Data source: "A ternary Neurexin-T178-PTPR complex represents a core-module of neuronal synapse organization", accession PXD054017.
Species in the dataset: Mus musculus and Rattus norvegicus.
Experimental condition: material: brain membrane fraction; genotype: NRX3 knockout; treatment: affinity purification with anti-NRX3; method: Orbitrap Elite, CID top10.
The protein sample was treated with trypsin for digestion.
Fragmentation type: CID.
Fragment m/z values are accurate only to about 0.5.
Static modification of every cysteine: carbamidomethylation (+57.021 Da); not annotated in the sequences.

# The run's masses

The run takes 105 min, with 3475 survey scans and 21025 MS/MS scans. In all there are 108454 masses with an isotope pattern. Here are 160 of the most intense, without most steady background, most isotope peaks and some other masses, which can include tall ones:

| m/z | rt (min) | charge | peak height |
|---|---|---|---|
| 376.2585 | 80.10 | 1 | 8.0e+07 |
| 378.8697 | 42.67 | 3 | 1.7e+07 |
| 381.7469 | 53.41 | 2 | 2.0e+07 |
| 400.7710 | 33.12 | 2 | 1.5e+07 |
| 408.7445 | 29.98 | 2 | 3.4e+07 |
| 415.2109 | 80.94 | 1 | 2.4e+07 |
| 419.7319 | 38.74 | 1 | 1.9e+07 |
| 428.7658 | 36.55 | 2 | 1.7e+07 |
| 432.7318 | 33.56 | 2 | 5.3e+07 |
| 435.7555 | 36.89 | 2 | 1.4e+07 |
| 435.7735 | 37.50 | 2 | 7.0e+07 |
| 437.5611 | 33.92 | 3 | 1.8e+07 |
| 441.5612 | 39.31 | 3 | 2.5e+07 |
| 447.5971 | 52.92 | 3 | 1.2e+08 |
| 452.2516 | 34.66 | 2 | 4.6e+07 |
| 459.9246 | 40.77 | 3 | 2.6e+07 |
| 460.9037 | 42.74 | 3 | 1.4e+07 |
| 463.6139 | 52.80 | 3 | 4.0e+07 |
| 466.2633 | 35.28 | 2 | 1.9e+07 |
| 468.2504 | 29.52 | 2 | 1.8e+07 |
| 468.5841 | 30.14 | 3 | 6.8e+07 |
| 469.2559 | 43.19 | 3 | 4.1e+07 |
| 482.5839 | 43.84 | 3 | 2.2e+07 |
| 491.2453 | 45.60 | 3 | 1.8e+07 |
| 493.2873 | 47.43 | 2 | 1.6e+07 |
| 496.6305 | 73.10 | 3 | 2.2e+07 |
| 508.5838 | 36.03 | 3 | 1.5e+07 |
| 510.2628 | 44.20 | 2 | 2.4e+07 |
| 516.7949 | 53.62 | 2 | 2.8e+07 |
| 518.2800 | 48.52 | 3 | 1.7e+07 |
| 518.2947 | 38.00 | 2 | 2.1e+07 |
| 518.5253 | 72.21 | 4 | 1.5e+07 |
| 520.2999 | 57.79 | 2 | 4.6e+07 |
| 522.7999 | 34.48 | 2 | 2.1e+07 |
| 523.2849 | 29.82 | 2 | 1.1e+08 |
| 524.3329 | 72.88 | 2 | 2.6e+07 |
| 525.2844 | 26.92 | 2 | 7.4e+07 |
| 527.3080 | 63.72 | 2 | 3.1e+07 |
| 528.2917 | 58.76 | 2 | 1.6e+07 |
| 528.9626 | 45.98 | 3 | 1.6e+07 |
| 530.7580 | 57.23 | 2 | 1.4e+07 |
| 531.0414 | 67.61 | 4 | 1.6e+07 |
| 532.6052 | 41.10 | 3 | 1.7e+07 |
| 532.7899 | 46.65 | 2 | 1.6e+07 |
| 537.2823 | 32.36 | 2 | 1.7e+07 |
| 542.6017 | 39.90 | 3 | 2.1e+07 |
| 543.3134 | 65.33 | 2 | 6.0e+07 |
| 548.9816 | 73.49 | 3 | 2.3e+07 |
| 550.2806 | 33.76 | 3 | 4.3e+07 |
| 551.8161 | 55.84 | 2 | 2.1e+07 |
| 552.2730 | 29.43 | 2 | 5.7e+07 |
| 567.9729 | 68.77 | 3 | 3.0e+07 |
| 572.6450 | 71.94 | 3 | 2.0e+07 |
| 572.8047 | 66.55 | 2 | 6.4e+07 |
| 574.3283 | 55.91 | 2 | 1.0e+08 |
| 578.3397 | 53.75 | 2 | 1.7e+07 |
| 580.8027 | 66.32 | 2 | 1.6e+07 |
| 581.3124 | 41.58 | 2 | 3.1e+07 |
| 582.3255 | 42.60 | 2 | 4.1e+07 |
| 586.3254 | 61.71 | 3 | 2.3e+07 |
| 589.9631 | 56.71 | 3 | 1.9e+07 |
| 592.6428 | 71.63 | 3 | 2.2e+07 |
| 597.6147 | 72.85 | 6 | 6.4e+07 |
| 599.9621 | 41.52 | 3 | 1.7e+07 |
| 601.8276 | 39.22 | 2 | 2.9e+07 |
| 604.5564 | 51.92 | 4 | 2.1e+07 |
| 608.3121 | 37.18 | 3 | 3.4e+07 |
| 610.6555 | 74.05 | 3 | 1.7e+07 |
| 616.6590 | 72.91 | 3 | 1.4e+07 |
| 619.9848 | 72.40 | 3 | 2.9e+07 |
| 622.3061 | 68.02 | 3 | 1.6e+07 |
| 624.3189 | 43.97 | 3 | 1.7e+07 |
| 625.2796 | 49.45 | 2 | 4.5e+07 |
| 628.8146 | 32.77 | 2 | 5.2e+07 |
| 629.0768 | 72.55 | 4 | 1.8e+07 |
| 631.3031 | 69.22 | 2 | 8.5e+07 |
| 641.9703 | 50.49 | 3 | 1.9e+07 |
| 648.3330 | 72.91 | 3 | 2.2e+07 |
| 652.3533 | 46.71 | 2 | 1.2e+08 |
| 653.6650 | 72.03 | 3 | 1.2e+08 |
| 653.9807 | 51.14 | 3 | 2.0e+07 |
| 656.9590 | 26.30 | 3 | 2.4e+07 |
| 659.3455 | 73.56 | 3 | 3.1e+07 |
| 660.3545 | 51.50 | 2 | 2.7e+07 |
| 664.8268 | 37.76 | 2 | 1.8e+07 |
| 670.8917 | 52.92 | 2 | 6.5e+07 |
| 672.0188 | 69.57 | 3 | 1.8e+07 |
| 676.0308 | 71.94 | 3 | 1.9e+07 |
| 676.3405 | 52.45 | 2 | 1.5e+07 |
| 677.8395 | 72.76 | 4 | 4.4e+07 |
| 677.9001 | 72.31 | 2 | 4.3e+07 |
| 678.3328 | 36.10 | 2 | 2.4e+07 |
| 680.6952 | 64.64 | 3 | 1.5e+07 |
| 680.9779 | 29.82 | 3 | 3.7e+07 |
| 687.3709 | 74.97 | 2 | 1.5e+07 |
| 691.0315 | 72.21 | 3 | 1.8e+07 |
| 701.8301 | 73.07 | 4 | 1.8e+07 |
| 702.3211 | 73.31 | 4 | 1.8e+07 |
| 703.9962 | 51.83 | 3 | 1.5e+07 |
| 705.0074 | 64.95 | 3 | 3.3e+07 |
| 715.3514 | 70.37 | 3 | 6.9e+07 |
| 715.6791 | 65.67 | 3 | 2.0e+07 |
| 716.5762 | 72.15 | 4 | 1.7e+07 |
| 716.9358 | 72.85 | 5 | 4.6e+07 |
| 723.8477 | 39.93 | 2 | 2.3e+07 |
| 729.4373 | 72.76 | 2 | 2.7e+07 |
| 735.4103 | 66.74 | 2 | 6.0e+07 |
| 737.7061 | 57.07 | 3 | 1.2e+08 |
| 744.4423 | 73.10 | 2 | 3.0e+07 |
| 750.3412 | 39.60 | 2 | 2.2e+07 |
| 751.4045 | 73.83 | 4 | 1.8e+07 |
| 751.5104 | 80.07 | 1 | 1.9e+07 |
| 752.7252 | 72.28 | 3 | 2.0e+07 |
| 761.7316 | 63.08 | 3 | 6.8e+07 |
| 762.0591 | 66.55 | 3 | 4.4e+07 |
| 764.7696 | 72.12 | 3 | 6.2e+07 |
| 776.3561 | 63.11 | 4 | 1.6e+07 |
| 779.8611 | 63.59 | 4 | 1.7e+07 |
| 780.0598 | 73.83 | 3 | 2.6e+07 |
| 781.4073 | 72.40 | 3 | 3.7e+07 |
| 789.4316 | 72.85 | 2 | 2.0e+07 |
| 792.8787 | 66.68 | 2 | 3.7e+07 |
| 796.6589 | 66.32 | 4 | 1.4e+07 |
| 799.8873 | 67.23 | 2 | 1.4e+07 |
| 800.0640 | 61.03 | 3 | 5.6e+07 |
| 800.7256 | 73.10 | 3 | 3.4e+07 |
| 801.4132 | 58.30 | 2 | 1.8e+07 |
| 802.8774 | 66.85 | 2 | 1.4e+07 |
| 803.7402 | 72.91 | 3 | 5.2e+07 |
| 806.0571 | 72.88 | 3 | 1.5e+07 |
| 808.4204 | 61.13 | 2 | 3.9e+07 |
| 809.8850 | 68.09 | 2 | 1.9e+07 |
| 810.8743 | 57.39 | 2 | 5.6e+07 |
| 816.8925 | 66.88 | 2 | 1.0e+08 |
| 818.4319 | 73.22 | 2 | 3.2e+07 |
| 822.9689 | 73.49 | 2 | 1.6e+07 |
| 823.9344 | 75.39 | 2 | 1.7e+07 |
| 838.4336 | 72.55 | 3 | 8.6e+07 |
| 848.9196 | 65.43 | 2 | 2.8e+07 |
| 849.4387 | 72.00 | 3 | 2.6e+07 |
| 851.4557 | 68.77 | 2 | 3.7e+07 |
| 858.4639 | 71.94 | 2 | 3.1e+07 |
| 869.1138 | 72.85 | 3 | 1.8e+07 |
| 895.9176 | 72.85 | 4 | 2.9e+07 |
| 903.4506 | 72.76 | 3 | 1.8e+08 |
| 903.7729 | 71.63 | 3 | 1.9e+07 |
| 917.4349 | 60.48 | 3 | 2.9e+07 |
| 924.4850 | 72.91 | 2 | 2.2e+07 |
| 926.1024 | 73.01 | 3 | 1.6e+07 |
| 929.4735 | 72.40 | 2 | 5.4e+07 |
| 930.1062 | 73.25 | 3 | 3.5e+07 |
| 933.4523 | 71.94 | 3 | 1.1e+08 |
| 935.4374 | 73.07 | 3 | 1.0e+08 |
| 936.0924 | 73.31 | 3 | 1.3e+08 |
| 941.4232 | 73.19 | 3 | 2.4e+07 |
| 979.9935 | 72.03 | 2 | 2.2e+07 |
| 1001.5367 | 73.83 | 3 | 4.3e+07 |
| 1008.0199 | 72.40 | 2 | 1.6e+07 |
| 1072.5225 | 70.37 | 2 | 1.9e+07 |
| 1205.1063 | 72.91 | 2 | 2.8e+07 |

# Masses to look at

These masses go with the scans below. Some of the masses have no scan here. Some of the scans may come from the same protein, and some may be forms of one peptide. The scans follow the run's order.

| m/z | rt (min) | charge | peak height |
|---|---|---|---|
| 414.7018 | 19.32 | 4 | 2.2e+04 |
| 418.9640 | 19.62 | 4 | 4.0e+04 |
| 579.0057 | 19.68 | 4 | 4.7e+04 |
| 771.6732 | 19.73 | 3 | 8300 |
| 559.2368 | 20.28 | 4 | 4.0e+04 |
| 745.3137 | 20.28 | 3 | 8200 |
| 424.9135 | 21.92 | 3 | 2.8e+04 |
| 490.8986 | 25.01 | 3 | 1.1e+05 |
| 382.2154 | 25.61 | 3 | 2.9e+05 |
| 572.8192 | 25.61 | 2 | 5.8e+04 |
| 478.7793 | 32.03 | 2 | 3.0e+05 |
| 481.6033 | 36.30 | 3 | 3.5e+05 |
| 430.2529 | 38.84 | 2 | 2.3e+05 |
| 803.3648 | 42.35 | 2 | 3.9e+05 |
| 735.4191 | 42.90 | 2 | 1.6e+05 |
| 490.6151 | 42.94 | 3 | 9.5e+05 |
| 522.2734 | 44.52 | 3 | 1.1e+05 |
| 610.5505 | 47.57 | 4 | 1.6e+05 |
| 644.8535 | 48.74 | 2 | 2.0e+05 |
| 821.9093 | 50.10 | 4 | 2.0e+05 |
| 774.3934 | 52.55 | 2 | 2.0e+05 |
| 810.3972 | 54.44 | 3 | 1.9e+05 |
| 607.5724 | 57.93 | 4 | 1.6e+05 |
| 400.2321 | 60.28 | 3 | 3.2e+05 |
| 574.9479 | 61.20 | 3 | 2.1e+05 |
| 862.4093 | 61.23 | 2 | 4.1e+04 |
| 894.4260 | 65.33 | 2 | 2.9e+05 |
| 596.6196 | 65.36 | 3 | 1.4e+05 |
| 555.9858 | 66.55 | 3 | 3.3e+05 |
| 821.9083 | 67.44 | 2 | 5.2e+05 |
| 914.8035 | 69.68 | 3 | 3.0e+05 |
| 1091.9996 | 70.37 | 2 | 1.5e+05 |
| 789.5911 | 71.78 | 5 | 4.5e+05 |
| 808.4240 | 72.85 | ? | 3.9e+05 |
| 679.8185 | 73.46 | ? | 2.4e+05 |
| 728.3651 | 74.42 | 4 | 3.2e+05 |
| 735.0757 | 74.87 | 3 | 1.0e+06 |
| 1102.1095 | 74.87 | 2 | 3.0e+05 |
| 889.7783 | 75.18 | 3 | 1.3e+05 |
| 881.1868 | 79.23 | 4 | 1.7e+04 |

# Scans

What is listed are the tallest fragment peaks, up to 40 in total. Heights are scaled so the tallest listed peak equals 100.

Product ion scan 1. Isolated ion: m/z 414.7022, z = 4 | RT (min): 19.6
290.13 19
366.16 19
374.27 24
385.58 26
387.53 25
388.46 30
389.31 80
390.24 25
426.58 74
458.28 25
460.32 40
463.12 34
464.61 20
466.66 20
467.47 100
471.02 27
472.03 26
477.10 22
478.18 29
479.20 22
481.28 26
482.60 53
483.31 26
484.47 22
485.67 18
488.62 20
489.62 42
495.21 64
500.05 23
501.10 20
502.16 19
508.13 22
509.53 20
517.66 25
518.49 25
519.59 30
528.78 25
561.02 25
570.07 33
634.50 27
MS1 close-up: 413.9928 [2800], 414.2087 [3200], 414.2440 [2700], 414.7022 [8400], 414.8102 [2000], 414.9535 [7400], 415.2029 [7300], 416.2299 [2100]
Proposed sequence: YKDESSKAQTEVDR 0.99
Annotated peaks: y3 (389.31); b10^2 (570.07); b9^2 (519.59); b11^2 (634.50); y10^2 or b10-18^2 (561.02); y3+i (390.24); y2 (290.13)

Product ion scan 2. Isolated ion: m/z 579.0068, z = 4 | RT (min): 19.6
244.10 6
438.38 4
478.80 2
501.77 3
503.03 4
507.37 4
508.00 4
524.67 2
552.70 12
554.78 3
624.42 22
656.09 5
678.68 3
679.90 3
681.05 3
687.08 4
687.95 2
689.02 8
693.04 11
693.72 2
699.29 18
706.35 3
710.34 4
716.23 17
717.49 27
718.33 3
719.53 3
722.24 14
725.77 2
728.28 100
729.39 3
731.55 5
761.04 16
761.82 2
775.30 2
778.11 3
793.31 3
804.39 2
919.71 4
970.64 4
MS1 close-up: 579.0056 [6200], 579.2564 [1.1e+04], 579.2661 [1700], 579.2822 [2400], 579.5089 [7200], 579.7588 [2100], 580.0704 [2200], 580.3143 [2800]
Proposed sequence: MSEKETSSGEDQESESKAEPK 0.99
Annotated peaks: y20^3 (728.28); y13^2 (717.49); y11^2 (624.42); y19^3 (699.29); y14^2 (761.04); y20-18^3 (722.24); y19-18^3 (693.04); y12^2 (689.02); y2 (244.10); y8^2 (438.38); b7 (793.31); b6 (706.35); y15^2 (804.39); b7-18 (775.30)

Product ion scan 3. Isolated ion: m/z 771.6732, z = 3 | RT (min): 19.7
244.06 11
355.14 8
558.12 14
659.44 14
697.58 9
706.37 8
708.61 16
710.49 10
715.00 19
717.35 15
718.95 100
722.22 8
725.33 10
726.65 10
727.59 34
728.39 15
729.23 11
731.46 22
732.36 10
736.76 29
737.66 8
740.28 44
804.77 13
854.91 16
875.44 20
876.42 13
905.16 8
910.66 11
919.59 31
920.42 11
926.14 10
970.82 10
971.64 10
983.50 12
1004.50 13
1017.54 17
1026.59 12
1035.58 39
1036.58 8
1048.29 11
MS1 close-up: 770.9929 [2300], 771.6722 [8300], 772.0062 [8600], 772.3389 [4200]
The same neutral mass as scan 2, in a different charge state and at about the same time. The peaks in common include scan 2's b6, y2, y13^2 and y15^2.
Proposed sequence: MSEKETSSGEDQESESKAEPK 0.99
Annotated peaks: b19^2 (1035.58); y17^2 (919.59); y8 (875.44); y16^2 (854.91); y13^2 (717.35); y6 (659.44); y15^2 (804.77); y8+i (876.42); y9 (1004.50); y18^2 (983.50); b19-18^2 (1026.59); y2 (244.06); b18^2 (970.82); b6 (706.37); y3-18 (355.14); y20-18^3 (722.22)

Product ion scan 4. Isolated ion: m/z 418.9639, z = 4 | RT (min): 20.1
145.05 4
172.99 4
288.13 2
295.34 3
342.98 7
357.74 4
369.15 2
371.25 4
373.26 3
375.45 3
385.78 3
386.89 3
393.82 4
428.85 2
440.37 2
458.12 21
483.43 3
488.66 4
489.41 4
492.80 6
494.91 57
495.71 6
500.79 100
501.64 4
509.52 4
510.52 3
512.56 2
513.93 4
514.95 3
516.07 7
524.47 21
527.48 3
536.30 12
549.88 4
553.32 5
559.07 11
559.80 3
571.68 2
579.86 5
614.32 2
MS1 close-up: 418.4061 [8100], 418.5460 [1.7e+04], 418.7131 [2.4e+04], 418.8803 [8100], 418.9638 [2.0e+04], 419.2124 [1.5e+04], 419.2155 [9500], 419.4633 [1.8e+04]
Proposed sequence: DQEKALEEEIEALR 0.70
Annotated peaks: y8^2 (494.91); b3 (373.26); b4-18 (483.43)

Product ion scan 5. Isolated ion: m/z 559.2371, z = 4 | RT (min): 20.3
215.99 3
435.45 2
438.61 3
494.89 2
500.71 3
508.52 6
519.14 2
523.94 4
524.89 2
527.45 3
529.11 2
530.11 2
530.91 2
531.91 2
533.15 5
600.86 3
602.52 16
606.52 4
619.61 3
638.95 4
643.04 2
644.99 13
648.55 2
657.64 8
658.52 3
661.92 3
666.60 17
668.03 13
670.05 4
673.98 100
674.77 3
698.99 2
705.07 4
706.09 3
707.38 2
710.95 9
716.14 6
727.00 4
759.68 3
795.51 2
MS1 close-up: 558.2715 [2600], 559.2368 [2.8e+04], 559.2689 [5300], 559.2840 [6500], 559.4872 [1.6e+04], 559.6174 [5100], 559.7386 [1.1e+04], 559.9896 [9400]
Proposed sequence: SQSDINHNTSGSHYENCQR 0.99
Annotated peaks: y17^3 or b13-18^2 (673.98); b6 (644.99); y17-17^3 or y17-18^3 (668.03); b2 (215.99)

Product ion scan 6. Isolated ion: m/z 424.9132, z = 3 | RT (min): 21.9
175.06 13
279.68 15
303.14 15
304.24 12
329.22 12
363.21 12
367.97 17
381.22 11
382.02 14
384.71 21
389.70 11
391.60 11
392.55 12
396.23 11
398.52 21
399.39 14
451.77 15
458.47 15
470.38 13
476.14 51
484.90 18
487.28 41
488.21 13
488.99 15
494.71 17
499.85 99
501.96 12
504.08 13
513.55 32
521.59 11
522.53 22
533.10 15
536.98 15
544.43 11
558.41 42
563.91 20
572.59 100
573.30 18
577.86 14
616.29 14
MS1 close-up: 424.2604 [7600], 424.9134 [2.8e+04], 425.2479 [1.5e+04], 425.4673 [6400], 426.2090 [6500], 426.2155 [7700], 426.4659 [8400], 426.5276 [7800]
Proposed sequence: KTQEEVAALKR 0.99
Annotated peaks: y10^2 (572.59); y5 (558.41); b4 or y4 (487.28); y9^2 (522.53); y8^2 (458.47); y5^2 (279.68); y2 (303.14); b5 (616.29); y1 (175.06); y6^2 (329.22)

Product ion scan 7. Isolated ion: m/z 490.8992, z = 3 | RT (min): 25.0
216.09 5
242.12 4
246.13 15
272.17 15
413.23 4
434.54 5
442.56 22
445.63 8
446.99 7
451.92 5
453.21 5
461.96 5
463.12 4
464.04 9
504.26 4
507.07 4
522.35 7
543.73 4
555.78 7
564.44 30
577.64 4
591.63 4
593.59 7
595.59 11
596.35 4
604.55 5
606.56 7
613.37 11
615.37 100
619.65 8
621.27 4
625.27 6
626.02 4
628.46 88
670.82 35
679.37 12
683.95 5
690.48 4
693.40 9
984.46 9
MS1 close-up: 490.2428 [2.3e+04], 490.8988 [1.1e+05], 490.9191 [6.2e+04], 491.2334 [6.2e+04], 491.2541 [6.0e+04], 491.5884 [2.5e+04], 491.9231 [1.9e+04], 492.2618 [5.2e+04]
Proposed sequence: IQGETHDSIEDAR 0.99
Annotated peaks: y11^2 (615.37); y2 (246.13); y12^2 (679.37); b11^2 (613.37); y9^2 (522.35); b10^2 (555.78); b2 (242.12); y6 (690.48)

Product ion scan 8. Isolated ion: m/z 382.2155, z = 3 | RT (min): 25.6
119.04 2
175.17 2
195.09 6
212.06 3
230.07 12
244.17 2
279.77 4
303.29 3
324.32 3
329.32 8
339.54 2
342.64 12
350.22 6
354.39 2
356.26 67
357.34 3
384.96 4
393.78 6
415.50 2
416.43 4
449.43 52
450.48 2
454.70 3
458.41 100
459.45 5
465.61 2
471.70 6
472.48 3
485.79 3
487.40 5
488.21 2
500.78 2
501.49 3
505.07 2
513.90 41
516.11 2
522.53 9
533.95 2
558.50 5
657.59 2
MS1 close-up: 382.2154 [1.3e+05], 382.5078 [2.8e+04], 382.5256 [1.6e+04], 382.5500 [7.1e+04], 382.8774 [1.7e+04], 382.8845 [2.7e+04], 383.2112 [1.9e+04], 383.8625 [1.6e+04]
Relative to scan 6, the neutral mass is about 128.09 Da lighter. The peaks in common include that scan's y1, y2, y5, y5^2, y6^2, y8^2 and y9^2.
Proposed sequence: TQEEVAALKR 0.99
Annotated peaks: y8^2 (458.41); b7-18^2 (356.26); y8-18^2 (449.43); b2 (230.07); y9-18^3 (342.64); y9^2 (522.53); y6^2 (329.32); y7^2 (393.78); y4 (487.40); y5 (558.50); y3 (416.43); y5^2 (279.77); b9^2 (485.79); y2 (303.29); y6 (657.59); y1 (175.17)

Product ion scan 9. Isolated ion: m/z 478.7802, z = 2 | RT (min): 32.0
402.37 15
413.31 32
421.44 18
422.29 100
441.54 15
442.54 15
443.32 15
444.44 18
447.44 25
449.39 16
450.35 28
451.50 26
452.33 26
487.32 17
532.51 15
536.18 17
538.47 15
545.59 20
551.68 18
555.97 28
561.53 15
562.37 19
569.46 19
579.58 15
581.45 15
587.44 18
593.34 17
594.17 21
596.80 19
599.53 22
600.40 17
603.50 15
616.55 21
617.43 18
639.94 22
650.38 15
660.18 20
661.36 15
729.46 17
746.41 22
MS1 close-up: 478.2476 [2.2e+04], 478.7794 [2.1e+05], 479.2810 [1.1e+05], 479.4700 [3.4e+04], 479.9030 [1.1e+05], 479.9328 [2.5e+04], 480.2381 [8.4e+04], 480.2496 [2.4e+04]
Proposed sequence: not identified

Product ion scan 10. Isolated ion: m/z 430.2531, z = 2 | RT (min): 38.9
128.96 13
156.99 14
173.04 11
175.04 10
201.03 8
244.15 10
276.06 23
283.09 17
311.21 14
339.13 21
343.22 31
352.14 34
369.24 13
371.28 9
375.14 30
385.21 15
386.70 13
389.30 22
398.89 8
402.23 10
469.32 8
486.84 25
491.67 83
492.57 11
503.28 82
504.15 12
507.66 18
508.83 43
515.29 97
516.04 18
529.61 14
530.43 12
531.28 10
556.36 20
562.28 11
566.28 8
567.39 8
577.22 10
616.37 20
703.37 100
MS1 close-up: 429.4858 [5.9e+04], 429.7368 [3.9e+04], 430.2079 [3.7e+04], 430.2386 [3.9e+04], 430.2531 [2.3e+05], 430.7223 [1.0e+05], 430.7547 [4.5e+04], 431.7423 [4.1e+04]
Proposed sequence: GVSLNLTR 0.99
Annotated peaks: y6 (703.37); y4 (503.28); y6^2 (352.14); y2 (276.06); y3 (389.30); b4-18 (339.13); y5 (616.37); a6 (556.36); b2 (156.99); y4+i (504.15); b3 (244.15); y1 (175.04); b6-17 (567.39); b6-18 (566.28)

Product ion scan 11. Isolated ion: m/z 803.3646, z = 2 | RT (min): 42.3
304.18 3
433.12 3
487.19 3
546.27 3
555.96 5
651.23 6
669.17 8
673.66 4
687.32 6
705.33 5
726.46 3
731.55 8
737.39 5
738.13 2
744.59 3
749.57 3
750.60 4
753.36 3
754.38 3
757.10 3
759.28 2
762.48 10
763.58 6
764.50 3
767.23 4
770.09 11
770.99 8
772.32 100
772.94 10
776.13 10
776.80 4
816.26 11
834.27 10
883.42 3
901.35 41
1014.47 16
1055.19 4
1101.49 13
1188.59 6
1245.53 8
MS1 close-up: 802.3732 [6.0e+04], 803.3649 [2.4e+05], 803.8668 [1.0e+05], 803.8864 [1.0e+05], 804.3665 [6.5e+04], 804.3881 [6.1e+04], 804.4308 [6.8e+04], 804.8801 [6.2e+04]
Proposed sequence: DGSTGSSLEPELEER 0.99
Annotated peaks: y6 (772.32); y7 (901.35); y8 (1014.47); y9 (1101.49); b9-18 (816.26); b9 (834.27); y11 (1245.53); y10 (1188.59); b8-18 (687.32); b8 (705.33); y4 (546.27); y6-18 (754.38); b6-18 (487.19); y7-18 (883.42); y3 (433.12); y2 (304.18)

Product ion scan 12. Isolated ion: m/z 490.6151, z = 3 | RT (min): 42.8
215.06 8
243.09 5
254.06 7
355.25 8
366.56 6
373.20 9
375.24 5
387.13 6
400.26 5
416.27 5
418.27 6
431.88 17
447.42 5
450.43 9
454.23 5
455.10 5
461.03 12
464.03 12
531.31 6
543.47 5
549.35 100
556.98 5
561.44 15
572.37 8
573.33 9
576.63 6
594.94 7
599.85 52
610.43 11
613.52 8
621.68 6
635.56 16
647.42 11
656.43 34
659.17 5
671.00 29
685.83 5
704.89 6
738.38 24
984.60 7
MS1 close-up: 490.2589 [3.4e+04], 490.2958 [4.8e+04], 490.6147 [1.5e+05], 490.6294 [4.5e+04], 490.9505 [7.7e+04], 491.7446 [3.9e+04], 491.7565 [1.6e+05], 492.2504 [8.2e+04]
Proposed sequence: ASLTPVKAEADLVR 0.90
Annotated peaks: y10^2 (549.35); y11^2 (599.85); y12^2 (656.43); y13-18^3 (461.03); y12-18^2 (647.42); y5 (573.33); b4 (373.20); b4-18 (355.25); b3-18 (254.06)

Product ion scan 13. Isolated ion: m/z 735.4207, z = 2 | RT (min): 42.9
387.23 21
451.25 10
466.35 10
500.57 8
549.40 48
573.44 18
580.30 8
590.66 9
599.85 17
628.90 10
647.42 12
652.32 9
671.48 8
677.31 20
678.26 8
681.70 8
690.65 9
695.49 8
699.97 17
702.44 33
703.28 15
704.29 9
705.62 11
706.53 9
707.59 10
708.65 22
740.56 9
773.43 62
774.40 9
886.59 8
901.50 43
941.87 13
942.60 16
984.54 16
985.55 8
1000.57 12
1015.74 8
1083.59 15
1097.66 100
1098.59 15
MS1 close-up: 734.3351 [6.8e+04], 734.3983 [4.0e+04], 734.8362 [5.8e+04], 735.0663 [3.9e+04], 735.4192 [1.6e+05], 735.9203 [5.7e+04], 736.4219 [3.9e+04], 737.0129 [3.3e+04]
Same neutral mass as scan 12, in a different charge state and at about the same time. Recurring here: that scan's y5, y10^2 and y11^2.
Proposed sequence: ASLTPVKAEADLVR 0.99
Annotated peaks: y10 (1097.66); y7 (773.43); y10^2 (549.40); y8 (901.50); y6 (702.44); y3 or y7^2 (387.23); y5 (573.44); y11^2 (599.85); y13^2 (699.97); y10+i (1098.59); y6+i (703.28); b11 (1083.59); y9 (1000.57); y8^2 (451.25); y7+i (774.40)

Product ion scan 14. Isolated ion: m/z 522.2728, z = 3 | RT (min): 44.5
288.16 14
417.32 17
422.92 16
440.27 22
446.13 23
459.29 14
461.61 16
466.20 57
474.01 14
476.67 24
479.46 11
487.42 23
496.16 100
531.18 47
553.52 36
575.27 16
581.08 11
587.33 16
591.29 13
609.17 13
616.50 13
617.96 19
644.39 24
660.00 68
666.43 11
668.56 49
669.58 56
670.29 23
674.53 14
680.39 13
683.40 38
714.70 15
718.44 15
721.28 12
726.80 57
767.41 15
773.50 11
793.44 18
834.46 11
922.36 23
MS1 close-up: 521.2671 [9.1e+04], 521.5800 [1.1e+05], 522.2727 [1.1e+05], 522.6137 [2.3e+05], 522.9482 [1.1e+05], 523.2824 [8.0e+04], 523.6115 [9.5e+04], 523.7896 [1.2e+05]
Proposed sequence: QTTENFRLESLAR 0.99
Annotated peaks: y8^2 or b8^2 (496.16); y11^2 (668.56); y9^2 (553.52); y4 or y11^3 (446.13); y10^2 (617.96); y7^2 (422.92); y5 (575.27); b6 (721.28)

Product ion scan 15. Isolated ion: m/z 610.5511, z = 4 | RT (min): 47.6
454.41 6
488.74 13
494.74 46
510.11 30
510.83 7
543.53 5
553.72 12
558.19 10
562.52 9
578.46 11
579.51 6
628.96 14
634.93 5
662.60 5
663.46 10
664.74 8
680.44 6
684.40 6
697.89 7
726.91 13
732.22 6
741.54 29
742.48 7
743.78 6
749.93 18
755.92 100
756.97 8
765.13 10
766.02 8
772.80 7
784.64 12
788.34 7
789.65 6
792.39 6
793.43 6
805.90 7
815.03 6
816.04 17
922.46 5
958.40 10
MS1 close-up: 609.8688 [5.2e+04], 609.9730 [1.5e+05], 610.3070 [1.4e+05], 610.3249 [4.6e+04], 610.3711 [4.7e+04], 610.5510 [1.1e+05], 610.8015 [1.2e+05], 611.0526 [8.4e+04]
Proposed sequence: SSSSVHLMEPQTTVVHN(+0.98)ATDGIK 0.75
Annotated peaks: y21^3 (755.92); y14^3 (494.74); y14^2 (741.54); y12^2 (628.96); y20^3 (726.91); y11^2 (578.46); b22^3 (765.13); b9 (958.40); y15^2 (805.90); b15^2 (792.39)

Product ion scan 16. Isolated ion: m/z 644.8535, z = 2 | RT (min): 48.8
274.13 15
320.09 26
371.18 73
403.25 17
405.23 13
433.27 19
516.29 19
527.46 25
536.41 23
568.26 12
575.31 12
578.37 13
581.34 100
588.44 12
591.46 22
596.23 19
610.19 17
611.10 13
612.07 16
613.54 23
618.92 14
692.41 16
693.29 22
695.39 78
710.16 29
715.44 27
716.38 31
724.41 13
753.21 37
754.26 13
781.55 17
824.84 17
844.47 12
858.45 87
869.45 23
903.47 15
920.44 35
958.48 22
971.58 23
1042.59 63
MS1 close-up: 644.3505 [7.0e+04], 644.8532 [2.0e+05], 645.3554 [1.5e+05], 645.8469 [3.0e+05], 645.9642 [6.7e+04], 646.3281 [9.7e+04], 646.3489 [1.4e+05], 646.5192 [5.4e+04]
Proposed sequence: AFLNQAQIEVR 0.90
Annotated peaks: y6 (715.44); b8-17 (869.45); y4 (516.29); y3 (403.25); y2 (274.13)

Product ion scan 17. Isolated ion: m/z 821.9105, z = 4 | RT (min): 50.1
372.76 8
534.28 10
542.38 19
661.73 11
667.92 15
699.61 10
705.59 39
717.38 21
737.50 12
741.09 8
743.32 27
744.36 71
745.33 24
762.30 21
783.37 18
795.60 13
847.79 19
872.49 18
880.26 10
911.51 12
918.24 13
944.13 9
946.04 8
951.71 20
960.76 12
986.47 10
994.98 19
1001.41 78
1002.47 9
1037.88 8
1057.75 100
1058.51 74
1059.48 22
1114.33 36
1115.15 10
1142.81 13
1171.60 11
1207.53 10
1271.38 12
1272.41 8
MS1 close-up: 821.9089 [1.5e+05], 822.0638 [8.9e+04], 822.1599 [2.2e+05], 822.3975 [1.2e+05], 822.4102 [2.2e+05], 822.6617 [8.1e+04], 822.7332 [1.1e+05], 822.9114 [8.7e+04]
Proposed sequence: NRKPSLCQVPSTSSTDGAGGLLGEQPLTEER 0.90
Annotated peaks: b21^2 or y30^3 (1057.75); y8 (1001.41); y6 (744.36); b21^3 (705.59); b22^2 (1114.33); b22^3 (743.32); y6+i (745.33); b23^3 (762.30); b28^3 (951.71); b9^2 (542.38); y7 (872.49); b20^3 (667.92); b23^2 (1142.81); b25^2 (1271.38); y10 (1171.60); y4 (534.28); b16^2 or b26^3 (880.26); b24^2 (1207.53); b18^2 (944.13); y8+i (1002.47); y6^2 (372.76); b30^3 (1037.88)

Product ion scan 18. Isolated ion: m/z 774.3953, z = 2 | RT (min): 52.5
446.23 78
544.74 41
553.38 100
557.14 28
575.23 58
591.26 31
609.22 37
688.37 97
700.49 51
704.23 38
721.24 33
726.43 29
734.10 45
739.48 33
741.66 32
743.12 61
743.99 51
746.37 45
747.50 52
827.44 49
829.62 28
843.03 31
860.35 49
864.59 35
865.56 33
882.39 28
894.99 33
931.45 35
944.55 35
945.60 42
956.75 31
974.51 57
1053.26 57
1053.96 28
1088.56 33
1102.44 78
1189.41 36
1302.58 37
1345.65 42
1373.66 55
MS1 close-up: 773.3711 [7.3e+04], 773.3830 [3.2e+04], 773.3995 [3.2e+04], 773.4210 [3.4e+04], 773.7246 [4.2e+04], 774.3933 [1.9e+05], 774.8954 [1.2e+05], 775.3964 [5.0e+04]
Relative to scan 14, this peptide measures about 17.02 Da lighter. The peaks in common include that scan's y5 and y9^2. Moved by the same mass: scan 14's b6 to 704.23.
Proposed sequence: (-17.03)-QTTENFRLESLAR 0.99
Annotated peaks: y9^2 (553.38); y6 (688.37); b9 (1102.44); y4 (446.23); y5 (575.23); b12 (1373.66); b7 (860.35); b6 (704.23); b11 (1302.58); b10 (1189.41); b5 (557.14)

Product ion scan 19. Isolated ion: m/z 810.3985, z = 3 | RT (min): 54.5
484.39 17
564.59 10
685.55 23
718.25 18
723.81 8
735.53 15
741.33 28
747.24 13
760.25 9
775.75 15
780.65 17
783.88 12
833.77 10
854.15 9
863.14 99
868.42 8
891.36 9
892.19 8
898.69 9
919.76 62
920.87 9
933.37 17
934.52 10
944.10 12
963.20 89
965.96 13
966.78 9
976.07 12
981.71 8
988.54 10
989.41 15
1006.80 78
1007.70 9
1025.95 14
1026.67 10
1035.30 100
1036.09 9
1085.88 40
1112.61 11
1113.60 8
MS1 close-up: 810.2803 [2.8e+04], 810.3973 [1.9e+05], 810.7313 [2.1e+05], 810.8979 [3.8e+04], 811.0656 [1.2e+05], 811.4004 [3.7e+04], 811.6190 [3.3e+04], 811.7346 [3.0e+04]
Proposed sequence: DGSTGSSLEPELEERTQELPVR 0.90
Annotated peaks: y18^2 (1035.30); y14^2 (863.14); y16^2 (963.20); y17^2 (1006.80); y15^2 (919.76); y19^2 (1085.88); y6 (741.33); y11^2 (685.55); y4 (484.39); y9^2 (564.59)

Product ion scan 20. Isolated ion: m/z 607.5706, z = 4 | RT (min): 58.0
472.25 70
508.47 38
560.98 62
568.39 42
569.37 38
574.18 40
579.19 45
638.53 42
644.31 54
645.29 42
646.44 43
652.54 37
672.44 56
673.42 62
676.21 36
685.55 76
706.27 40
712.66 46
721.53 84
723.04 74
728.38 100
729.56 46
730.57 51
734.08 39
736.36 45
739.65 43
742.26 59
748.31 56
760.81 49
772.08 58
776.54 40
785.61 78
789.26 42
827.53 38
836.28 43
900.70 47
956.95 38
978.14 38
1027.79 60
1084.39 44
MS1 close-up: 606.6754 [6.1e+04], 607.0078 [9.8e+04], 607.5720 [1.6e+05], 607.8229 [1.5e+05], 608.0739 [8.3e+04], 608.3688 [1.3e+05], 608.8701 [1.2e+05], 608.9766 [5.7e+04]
Proposed sequence: ALDTLLEQTPKEDDEQQVIIK with an M+1 precursor 0.95
Annotated peaks: y6 (728.38); y12^2 (721.53); b14^2 (785.61); y4 (472.25); b18^2 (1027.79); y13^2 (772.08); y15^2 (900.70); y6+i (729.56); b19^2 (1084.39); y14^2 (836.28); y16^2 (956.95); b17^2 (978.14)

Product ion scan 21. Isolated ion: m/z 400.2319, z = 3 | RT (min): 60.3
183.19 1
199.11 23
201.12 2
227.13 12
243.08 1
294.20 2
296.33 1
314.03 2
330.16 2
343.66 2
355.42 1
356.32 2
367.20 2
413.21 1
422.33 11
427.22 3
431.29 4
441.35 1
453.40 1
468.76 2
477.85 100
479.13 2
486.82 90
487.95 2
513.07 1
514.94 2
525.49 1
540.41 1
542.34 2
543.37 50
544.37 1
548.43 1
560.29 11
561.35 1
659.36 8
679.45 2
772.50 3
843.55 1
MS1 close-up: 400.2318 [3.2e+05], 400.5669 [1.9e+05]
Proposed sequence: no confident match

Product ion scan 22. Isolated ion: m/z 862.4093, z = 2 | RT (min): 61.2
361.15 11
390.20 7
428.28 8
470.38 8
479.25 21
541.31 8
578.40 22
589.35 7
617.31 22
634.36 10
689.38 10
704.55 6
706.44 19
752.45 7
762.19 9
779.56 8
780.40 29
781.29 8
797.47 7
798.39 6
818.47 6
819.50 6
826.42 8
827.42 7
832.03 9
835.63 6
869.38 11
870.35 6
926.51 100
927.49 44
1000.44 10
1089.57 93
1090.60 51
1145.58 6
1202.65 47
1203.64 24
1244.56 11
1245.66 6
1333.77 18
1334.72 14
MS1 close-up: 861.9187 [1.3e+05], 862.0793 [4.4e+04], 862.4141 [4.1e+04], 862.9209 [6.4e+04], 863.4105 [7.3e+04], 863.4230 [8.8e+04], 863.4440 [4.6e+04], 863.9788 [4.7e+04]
Proposed sequence: FGN(+0.98)AMLYGYQVGQFK 0.55 / FGNAMLYGYQVGQFK with an M+1 precursor 0.20 / FGNAMLYGYQ(+0.98)VGQFK 0.05
Annotated peaks (first sequence): y8 (926.51); y9 (1089.57); y9+i (1090.60); y10 (1202.65); y8+i (927.49); b7-18 (780.40); y10+i (1203.64); b6-18 (617.31); y5 (578.40); y4 (479.25); y6 (706.44); y11 (1333.77); y11+i (1334.72); y7 (869.38); y6-17 (689.38); b9-18 (1000.44); b7 (798.39); y7+i (870.35)

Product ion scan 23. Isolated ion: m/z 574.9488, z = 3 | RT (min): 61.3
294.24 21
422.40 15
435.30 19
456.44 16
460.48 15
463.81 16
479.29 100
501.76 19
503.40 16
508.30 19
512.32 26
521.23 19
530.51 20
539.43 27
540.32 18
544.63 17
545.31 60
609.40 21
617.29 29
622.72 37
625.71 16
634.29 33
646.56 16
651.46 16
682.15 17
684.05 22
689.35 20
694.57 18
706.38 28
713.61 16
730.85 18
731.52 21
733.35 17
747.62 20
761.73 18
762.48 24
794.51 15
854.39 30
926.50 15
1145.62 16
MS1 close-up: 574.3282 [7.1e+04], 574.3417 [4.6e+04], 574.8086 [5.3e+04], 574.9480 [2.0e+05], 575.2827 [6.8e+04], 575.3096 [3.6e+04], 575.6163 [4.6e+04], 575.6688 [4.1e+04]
Proposed sequence: FGNAMLYGYQVGQFK 0.99
Annotated peaks: y4 (479.29); y9^2 (545.31); b11^2 (622.72); b6 (634.29); b8 (854.39); b6-17 (617.29); y6 (706.38); y2 (294.24); y6-17 (689.35); b5 (521.23); y7^2 (435.30); y8^2 (463.81); b10 (1145.62); b12^2 (651.46); y8 (926.50)

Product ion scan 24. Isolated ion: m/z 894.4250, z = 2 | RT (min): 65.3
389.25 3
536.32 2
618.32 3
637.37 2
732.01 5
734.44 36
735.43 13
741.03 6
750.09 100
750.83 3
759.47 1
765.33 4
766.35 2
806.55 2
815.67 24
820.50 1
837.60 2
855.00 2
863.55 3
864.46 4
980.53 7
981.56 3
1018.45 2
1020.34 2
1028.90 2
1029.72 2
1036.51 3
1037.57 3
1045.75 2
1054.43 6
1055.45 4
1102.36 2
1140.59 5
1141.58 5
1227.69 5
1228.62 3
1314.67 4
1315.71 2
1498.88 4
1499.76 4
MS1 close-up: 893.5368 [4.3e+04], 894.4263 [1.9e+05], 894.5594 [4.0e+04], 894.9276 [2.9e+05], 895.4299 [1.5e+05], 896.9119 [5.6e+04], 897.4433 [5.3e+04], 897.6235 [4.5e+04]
Proposed sequence: SAMPSSSCVFPTFTLR 0.99
Annotated peaks: y13^2 (750.09); y6 (734.44); y14^2 (815.67); y6+i (735.43); y8 (980.53); y13-18^2 (741.03); b10 (1054.43); y9 (1140.59); y10 (1227.69); y13+i (1499.76); y7-17 (864.46); y13 (1498.88); b10+i (1055.45); y11 (1314.67); y8+i (981.56); y3 (389.25); b10-18 (1036.51); y10+i (1228.62); y7-18 (863.55); y5 (637.37); y11+i (1315.71); y4 (536.32)

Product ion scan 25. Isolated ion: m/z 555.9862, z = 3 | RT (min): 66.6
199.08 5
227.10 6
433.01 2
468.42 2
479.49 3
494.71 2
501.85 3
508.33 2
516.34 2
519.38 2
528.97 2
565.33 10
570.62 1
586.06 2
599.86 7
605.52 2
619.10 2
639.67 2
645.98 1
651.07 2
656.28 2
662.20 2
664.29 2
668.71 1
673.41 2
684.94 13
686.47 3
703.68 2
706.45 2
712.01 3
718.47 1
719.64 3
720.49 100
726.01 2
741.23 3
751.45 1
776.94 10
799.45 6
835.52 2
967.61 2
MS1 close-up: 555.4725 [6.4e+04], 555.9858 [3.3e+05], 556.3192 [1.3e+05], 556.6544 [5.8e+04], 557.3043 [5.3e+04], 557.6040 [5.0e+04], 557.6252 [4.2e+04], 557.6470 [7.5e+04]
Proposed sequence: ILAGILHLGNVGFAS(+27.99)R 0.85
Annotated peaks: y14^2 (720.49); y13^2 (684.94); y15^2 (776.94); y5 (565.33); y11^2 (599.86); b2 (227.10); b10^2 (501.85); y6 (664.29); y12^2 (656.28); y8 (835.52)

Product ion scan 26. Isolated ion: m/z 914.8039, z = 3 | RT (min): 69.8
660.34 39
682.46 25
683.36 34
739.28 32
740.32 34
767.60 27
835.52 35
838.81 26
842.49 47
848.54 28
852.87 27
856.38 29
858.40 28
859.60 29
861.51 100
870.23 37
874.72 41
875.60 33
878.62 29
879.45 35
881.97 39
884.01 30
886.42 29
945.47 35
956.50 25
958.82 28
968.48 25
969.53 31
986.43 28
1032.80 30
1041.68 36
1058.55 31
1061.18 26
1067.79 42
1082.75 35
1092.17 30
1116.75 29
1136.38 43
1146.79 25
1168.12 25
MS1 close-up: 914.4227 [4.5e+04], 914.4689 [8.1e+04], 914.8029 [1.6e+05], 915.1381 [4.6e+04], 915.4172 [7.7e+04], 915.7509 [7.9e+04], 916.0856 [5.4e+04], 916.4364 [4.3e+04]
Proposed sequence: not identified

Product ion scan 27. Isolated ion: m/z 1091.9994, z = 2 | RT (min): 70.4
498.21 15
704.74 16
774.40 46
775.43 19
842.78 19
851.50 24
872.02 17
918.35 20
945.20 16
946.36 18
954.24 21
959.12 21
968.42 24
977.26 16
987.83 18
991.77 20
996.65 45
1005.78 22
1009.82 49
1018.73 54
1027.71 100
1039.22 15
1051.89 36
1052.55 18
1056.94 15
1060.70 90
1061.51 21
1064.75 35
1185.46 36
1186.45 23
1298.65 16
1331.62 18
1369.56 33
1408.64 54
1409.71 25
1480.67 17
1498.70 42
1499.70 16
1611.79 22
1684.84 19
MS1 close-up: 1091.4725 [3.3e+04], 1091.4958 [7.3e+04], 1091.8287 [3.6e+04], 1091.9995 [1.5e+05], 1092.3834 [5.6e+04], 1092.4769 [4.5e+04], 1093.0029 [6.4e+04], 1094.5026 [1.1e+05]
Proposed sequence: unknown

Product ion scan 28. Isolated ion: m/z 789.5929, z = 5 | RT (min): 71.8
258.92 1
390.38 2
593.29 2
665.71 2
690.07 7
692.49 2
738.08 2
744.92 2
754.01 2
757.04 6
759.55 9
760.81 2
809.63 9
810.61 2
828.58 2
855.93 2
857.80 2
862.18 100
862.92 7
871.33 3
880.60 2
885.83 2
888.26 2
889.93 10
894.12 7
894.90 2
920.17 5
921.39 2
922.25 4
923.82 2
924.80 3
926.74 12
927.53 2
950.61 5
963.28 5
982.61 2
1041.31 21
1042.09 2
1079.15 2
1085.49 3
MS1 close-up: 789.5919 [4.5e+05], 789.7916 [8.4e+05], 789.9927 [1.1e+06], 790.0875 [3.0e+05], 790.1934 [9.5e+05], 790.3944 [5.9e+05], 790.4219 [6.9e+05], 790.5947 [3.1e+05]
Proposed sequence: ELEEPLIPHEFYEQCIAHYESPEAAVAVVHALPR 0.90
Annotated peaks: y8 (862.18); y5 (593.29); y6 (692.49)

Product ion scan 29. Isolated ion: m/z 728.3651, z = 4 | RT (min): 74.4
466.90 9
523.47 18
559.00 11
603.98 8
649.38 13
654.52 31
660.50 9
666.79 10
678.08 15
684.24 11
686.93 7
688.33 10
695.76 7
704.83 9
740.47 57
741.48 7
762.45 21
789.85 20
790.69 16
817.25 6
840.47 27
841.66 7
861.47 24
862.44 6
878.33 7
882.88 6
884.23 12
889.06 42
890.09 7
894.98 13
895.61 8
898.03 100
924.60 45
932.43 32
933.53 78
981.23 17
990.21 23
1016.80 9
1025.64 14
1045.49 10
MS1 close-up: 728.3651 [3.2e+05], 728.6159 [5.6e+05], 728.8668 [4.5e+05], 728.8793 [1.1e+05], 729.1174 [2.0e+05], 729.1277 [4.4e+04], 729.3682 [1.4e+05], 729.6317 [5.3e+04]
Proposed sequence: LEQMFLVALADTVATTSTELDENRDK 0.99
Annotated peaks: y16^2 (898.03); y17^2 (933.53); y13^2 (740.47); y17-18^2 (924.60); y16-18^2 or y7 (889.06); b8 (932.43); y11^2 or y18-18^3 (654.52); y15^2 (840.47); b7 (861.47); y18^2 (990.21); b6 (762.45); y14^2 (789.85); y19^2 (1025.64); b5 (649.38); y19^3 (684.24); b9 (1045.49); y18^3 (660.50); y12^2 (704.83); y10^2 (603.98); b7+i (862.44)

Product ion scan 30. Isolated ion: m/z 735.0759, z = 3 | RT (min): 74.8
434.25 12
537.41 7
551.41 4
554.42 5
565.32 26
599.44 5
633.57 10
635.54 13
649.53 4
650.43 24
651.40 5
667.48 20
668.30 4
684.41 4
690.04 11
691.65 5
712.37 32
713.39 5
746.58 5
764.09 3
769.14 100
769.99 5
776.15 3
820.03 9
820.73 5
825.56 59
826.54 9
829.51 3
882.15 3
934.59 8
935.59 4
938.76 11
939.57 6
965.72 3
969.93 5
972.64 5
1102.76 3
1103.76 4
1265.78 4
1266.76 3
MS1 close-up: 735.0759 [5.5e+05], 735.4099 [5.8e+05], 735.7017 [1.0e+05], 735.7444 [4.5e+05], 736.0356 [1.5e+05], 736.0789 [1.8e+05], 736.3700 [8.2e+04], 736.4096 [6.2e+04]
Proposed sequence: GVAVNLIPGLPAYILFMCVR 0.99
Annotated peaks: y13^2 (769.14); y6 or y14^2 (825.56); y5 (712.37); y4 (565.32); b7-17 (650.43); b7 (667.48); y10^2 (635.54); y3 (434.25); b14^2 (690.04); b13^2 (633.57); b16^2 (820.03); b10 (934.59); b6-17 (537.41); b6 (554.42); b7-17+i (651.40); y5+i (713.39); b7+i (668.30); b13 (1265.78); b7-18 (649.53); b10+i (935.59); y8^2 (551.41); y15^2 (882.15); b12 (1102.76); b13+i (1266.76); b18^2 (965.72)

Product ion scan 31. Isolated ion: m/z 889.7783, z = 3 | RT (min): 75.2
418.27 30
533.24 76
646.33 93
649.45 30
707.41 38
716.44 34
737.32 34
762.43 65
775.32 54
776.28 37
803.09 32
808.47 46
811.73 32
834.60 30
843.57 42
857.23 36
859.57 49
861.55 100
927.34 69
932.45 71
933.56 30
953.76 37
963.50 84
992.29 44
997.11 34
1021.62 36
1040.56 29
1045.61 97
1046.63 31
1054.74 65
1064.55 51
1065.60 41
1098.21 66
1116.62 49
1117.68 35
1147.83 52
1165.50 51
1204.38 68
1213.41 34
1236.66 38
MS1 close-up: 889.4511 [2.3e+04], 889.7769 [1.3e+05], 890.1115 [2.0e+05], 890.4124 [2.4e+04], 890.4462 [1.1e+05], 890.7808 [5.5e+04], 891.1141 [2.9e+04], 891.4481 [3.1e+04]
Against scan 29, the neutral mass is about 243.12 Da lighter. The peaks in common include scan 29's b5, b6, b7, b8 and b9. Shifted by that mass, divided by the ion's charge: scan 29's y17^2 to 811.73 (y15^2 here).
Proposed sequence: LEQMFLVALADTVATTSTELDENR 0.99
Annotated peaks: b7 (861.55); b9 (1045.61); y5 (646.33); y8 (963.50); y4 (533.24); b8 (932.45); b6 (762.43); y6 (775.32); y10 (1165.50); y9 (1064.55); b10 (1116.62); y9+i (1065.60); b13-18^2 (707.41); y11 (1236.66); y18^2 (953.76); b10+i (1117.68); b13^2 (716.44); y22^2 (1213.41); y15^2 (811.73); b9+i (1046.63); b8+i (933.56); y3 (418.27); b5 (649.45)

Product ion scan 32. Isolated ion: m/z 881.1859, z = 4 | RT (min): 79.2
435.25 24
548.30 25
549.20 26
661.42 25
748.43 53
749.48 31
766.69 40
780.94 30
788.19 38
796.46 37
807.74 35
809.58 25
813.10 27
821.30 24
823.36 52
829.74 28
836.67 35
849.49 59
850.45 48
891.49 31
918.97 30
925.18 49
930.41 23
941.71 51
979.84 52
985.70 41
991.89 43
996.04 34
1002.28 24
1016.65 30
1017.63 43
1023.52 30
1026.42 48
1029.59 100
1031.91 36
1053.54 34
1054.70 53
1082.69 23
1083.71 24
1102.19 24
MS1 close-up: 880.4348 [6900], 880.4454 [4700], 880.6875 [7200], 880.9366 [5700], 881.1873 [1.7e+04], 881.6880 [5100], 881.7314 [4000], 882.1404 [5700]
Proposed sequence: unassigned

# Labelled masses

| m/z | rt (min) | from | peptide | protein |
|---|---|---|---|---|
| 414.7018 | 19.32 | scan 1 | YKDESSKAQTEVDR | Erc1 |
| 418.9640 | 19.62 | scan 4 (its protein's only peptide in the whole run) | DQEKALEEEIEALR (uncertain) | Pmfbp1, if the peptide is right (rests on one peptide) |
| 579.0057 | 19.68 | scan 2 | MSEKETSSGEDQESESKAEPK | Myrip |
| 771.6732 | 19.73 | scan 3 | MSEKETSSGEDQESESKAEPK | Myrip |
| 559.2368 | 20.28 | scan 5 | SQSDINHNTSGSHYENCQR | Tnrc6a |
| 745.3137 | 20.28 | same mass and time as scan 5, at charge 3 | SQSDINHNTSGSHYENCQR | Tnrc6a |
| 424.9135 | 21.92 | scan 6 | KTQEEVAALKR | Erc1 |
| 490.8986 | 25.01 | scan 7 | IQGETHDSIEDAR | Pan2 |
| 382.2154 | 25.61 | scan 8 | TQEEVAALKR | Erc1 |
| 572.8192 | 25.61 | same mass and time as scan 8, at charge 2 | TQEEVAALKR | Erc1 |
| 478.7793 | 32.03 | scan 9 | not assigned | - |
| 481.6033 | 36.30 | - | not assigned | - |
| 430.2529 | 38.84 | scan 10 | GVSLNLTR | Dyrk1a (or a close relative) |
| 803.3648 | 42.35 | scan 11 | DGSTGSSLEPELEER | Arhgap39 |
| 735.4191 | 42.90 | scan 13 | ASLTPVKAEADLVR | Arhgap39 |
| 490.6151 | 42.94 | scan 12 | ASLTPVKAEADLVR | Arhgap39 |
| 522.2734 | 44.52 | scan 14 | QTTENFRLESLAR | Arhgap39 |
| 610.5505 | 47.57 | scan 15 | SSSSVHLMEPQTTVVHN(+0.98)ATDGIK (uncertain) | Camk2g, if the peptide is right |
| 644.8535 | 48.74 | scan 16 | AFLNQAQIEVR | Dyrk1a |
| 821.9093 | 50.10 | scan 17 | NRKPSLCQVPSTSSTDGAGGLLGEQPLTEER | Arhgap39 |
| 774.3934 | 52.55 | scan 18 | (-17.03)-QTTENFRLESLAR | Arhgap39 |
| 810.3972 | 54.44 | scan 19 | DGSTGSSLEPELEERTQELPVR | Arhgap39 |
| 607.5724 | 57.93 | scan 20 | ALDTLLEQTPKEDDEQQVIIK with an M+1 precursor | Dmxl2 |
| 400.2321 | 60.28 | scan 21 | not assigned | - |
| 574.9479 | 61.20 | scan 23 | FGNAMLYGYQVGQFK | Lactb |
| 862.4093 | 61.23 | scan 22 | FGN(+0.98)AMLYGYQVGQFK (uncertain) | Lactb, if the peptide is right |
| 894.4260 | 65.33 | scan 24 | SAMPSSSCVFPTFTLR | Arhgap39 |
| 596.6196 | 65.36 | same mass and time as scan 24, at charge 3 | SAMPSSSCVFPTFTLR | Arhgap39 |
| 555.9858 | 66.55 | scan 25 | ILAGILHLGNVGFAS(+27.99)R | Myo5a |
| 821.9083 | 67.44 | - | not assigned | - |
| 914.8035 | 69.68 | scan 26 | not assigned | - |
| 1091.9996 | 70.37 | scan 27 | not assigned | - |
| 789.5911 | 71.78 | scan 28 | ELEEPLIPHEFYEQCIAHYESPEAAVAVVHALPR | Arhgap39 |
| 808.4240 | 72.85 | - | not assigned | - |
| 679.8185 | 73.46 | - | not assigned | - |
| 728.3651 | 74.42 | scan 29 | LEQMFLVALADTVATTSTELDENRDK | Dmxl2 |
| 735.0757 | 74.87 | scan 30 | GVAVNLIPGLPAYILFMCVR | Myo5a |
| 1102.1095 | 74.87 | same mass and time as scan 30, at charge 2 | GVAVNLIPGLPAYILFMCVR | Myo5a |
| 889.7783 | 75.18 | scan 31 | LEQMFLVALADTVATTSTELDENR | Dmxl2 |
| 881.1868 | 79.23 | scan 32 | not assigned | - |

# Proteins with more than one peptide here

- Scans 1, 6 and 8: 3 peptides of ELKS/Rab6-interacting/CAST family member 1 (Erc1, Q811U3, Rattus norvegicus). These scans cover residues 719-732 and 885-895 of its 948 residues.
- Scans 10 and 16: 2 peptides of Dual specificity tyrosine-phosphorylation-regulated kinase 1A (Dyrk1a, Q61214, Mus musculus). These scans cover residues 195-205 and 256-263 of its 763 residues. 1 of the peptides could also come from a close relative.
- Scans 11, 12, 13, 14, 17, 18, 19, 24 and 28: 7 peptides of Rho GTPase-activating protein 39 (Arhgap39, P59281, Mus musculus). These scans cover residues 130-151, 492-522, 527-540, 664-679, 784-796 and 996-1029 of its 1107 residues.
- Scans 20, 29 and 31: 3 peptides of DmX-like protein 2 (Dmxl2, Q8BPN8, Mus musculus). These scans cover residues 1528-1553 and 1810-1830 of its 3032 residues.
- Scans 25 and 30: 2 peptides of Unconventional myosin-Va (Myo5a, Q99104, Mus musculus). These scans cover residues 328-343 and 1497-1516 of its 1853 residues.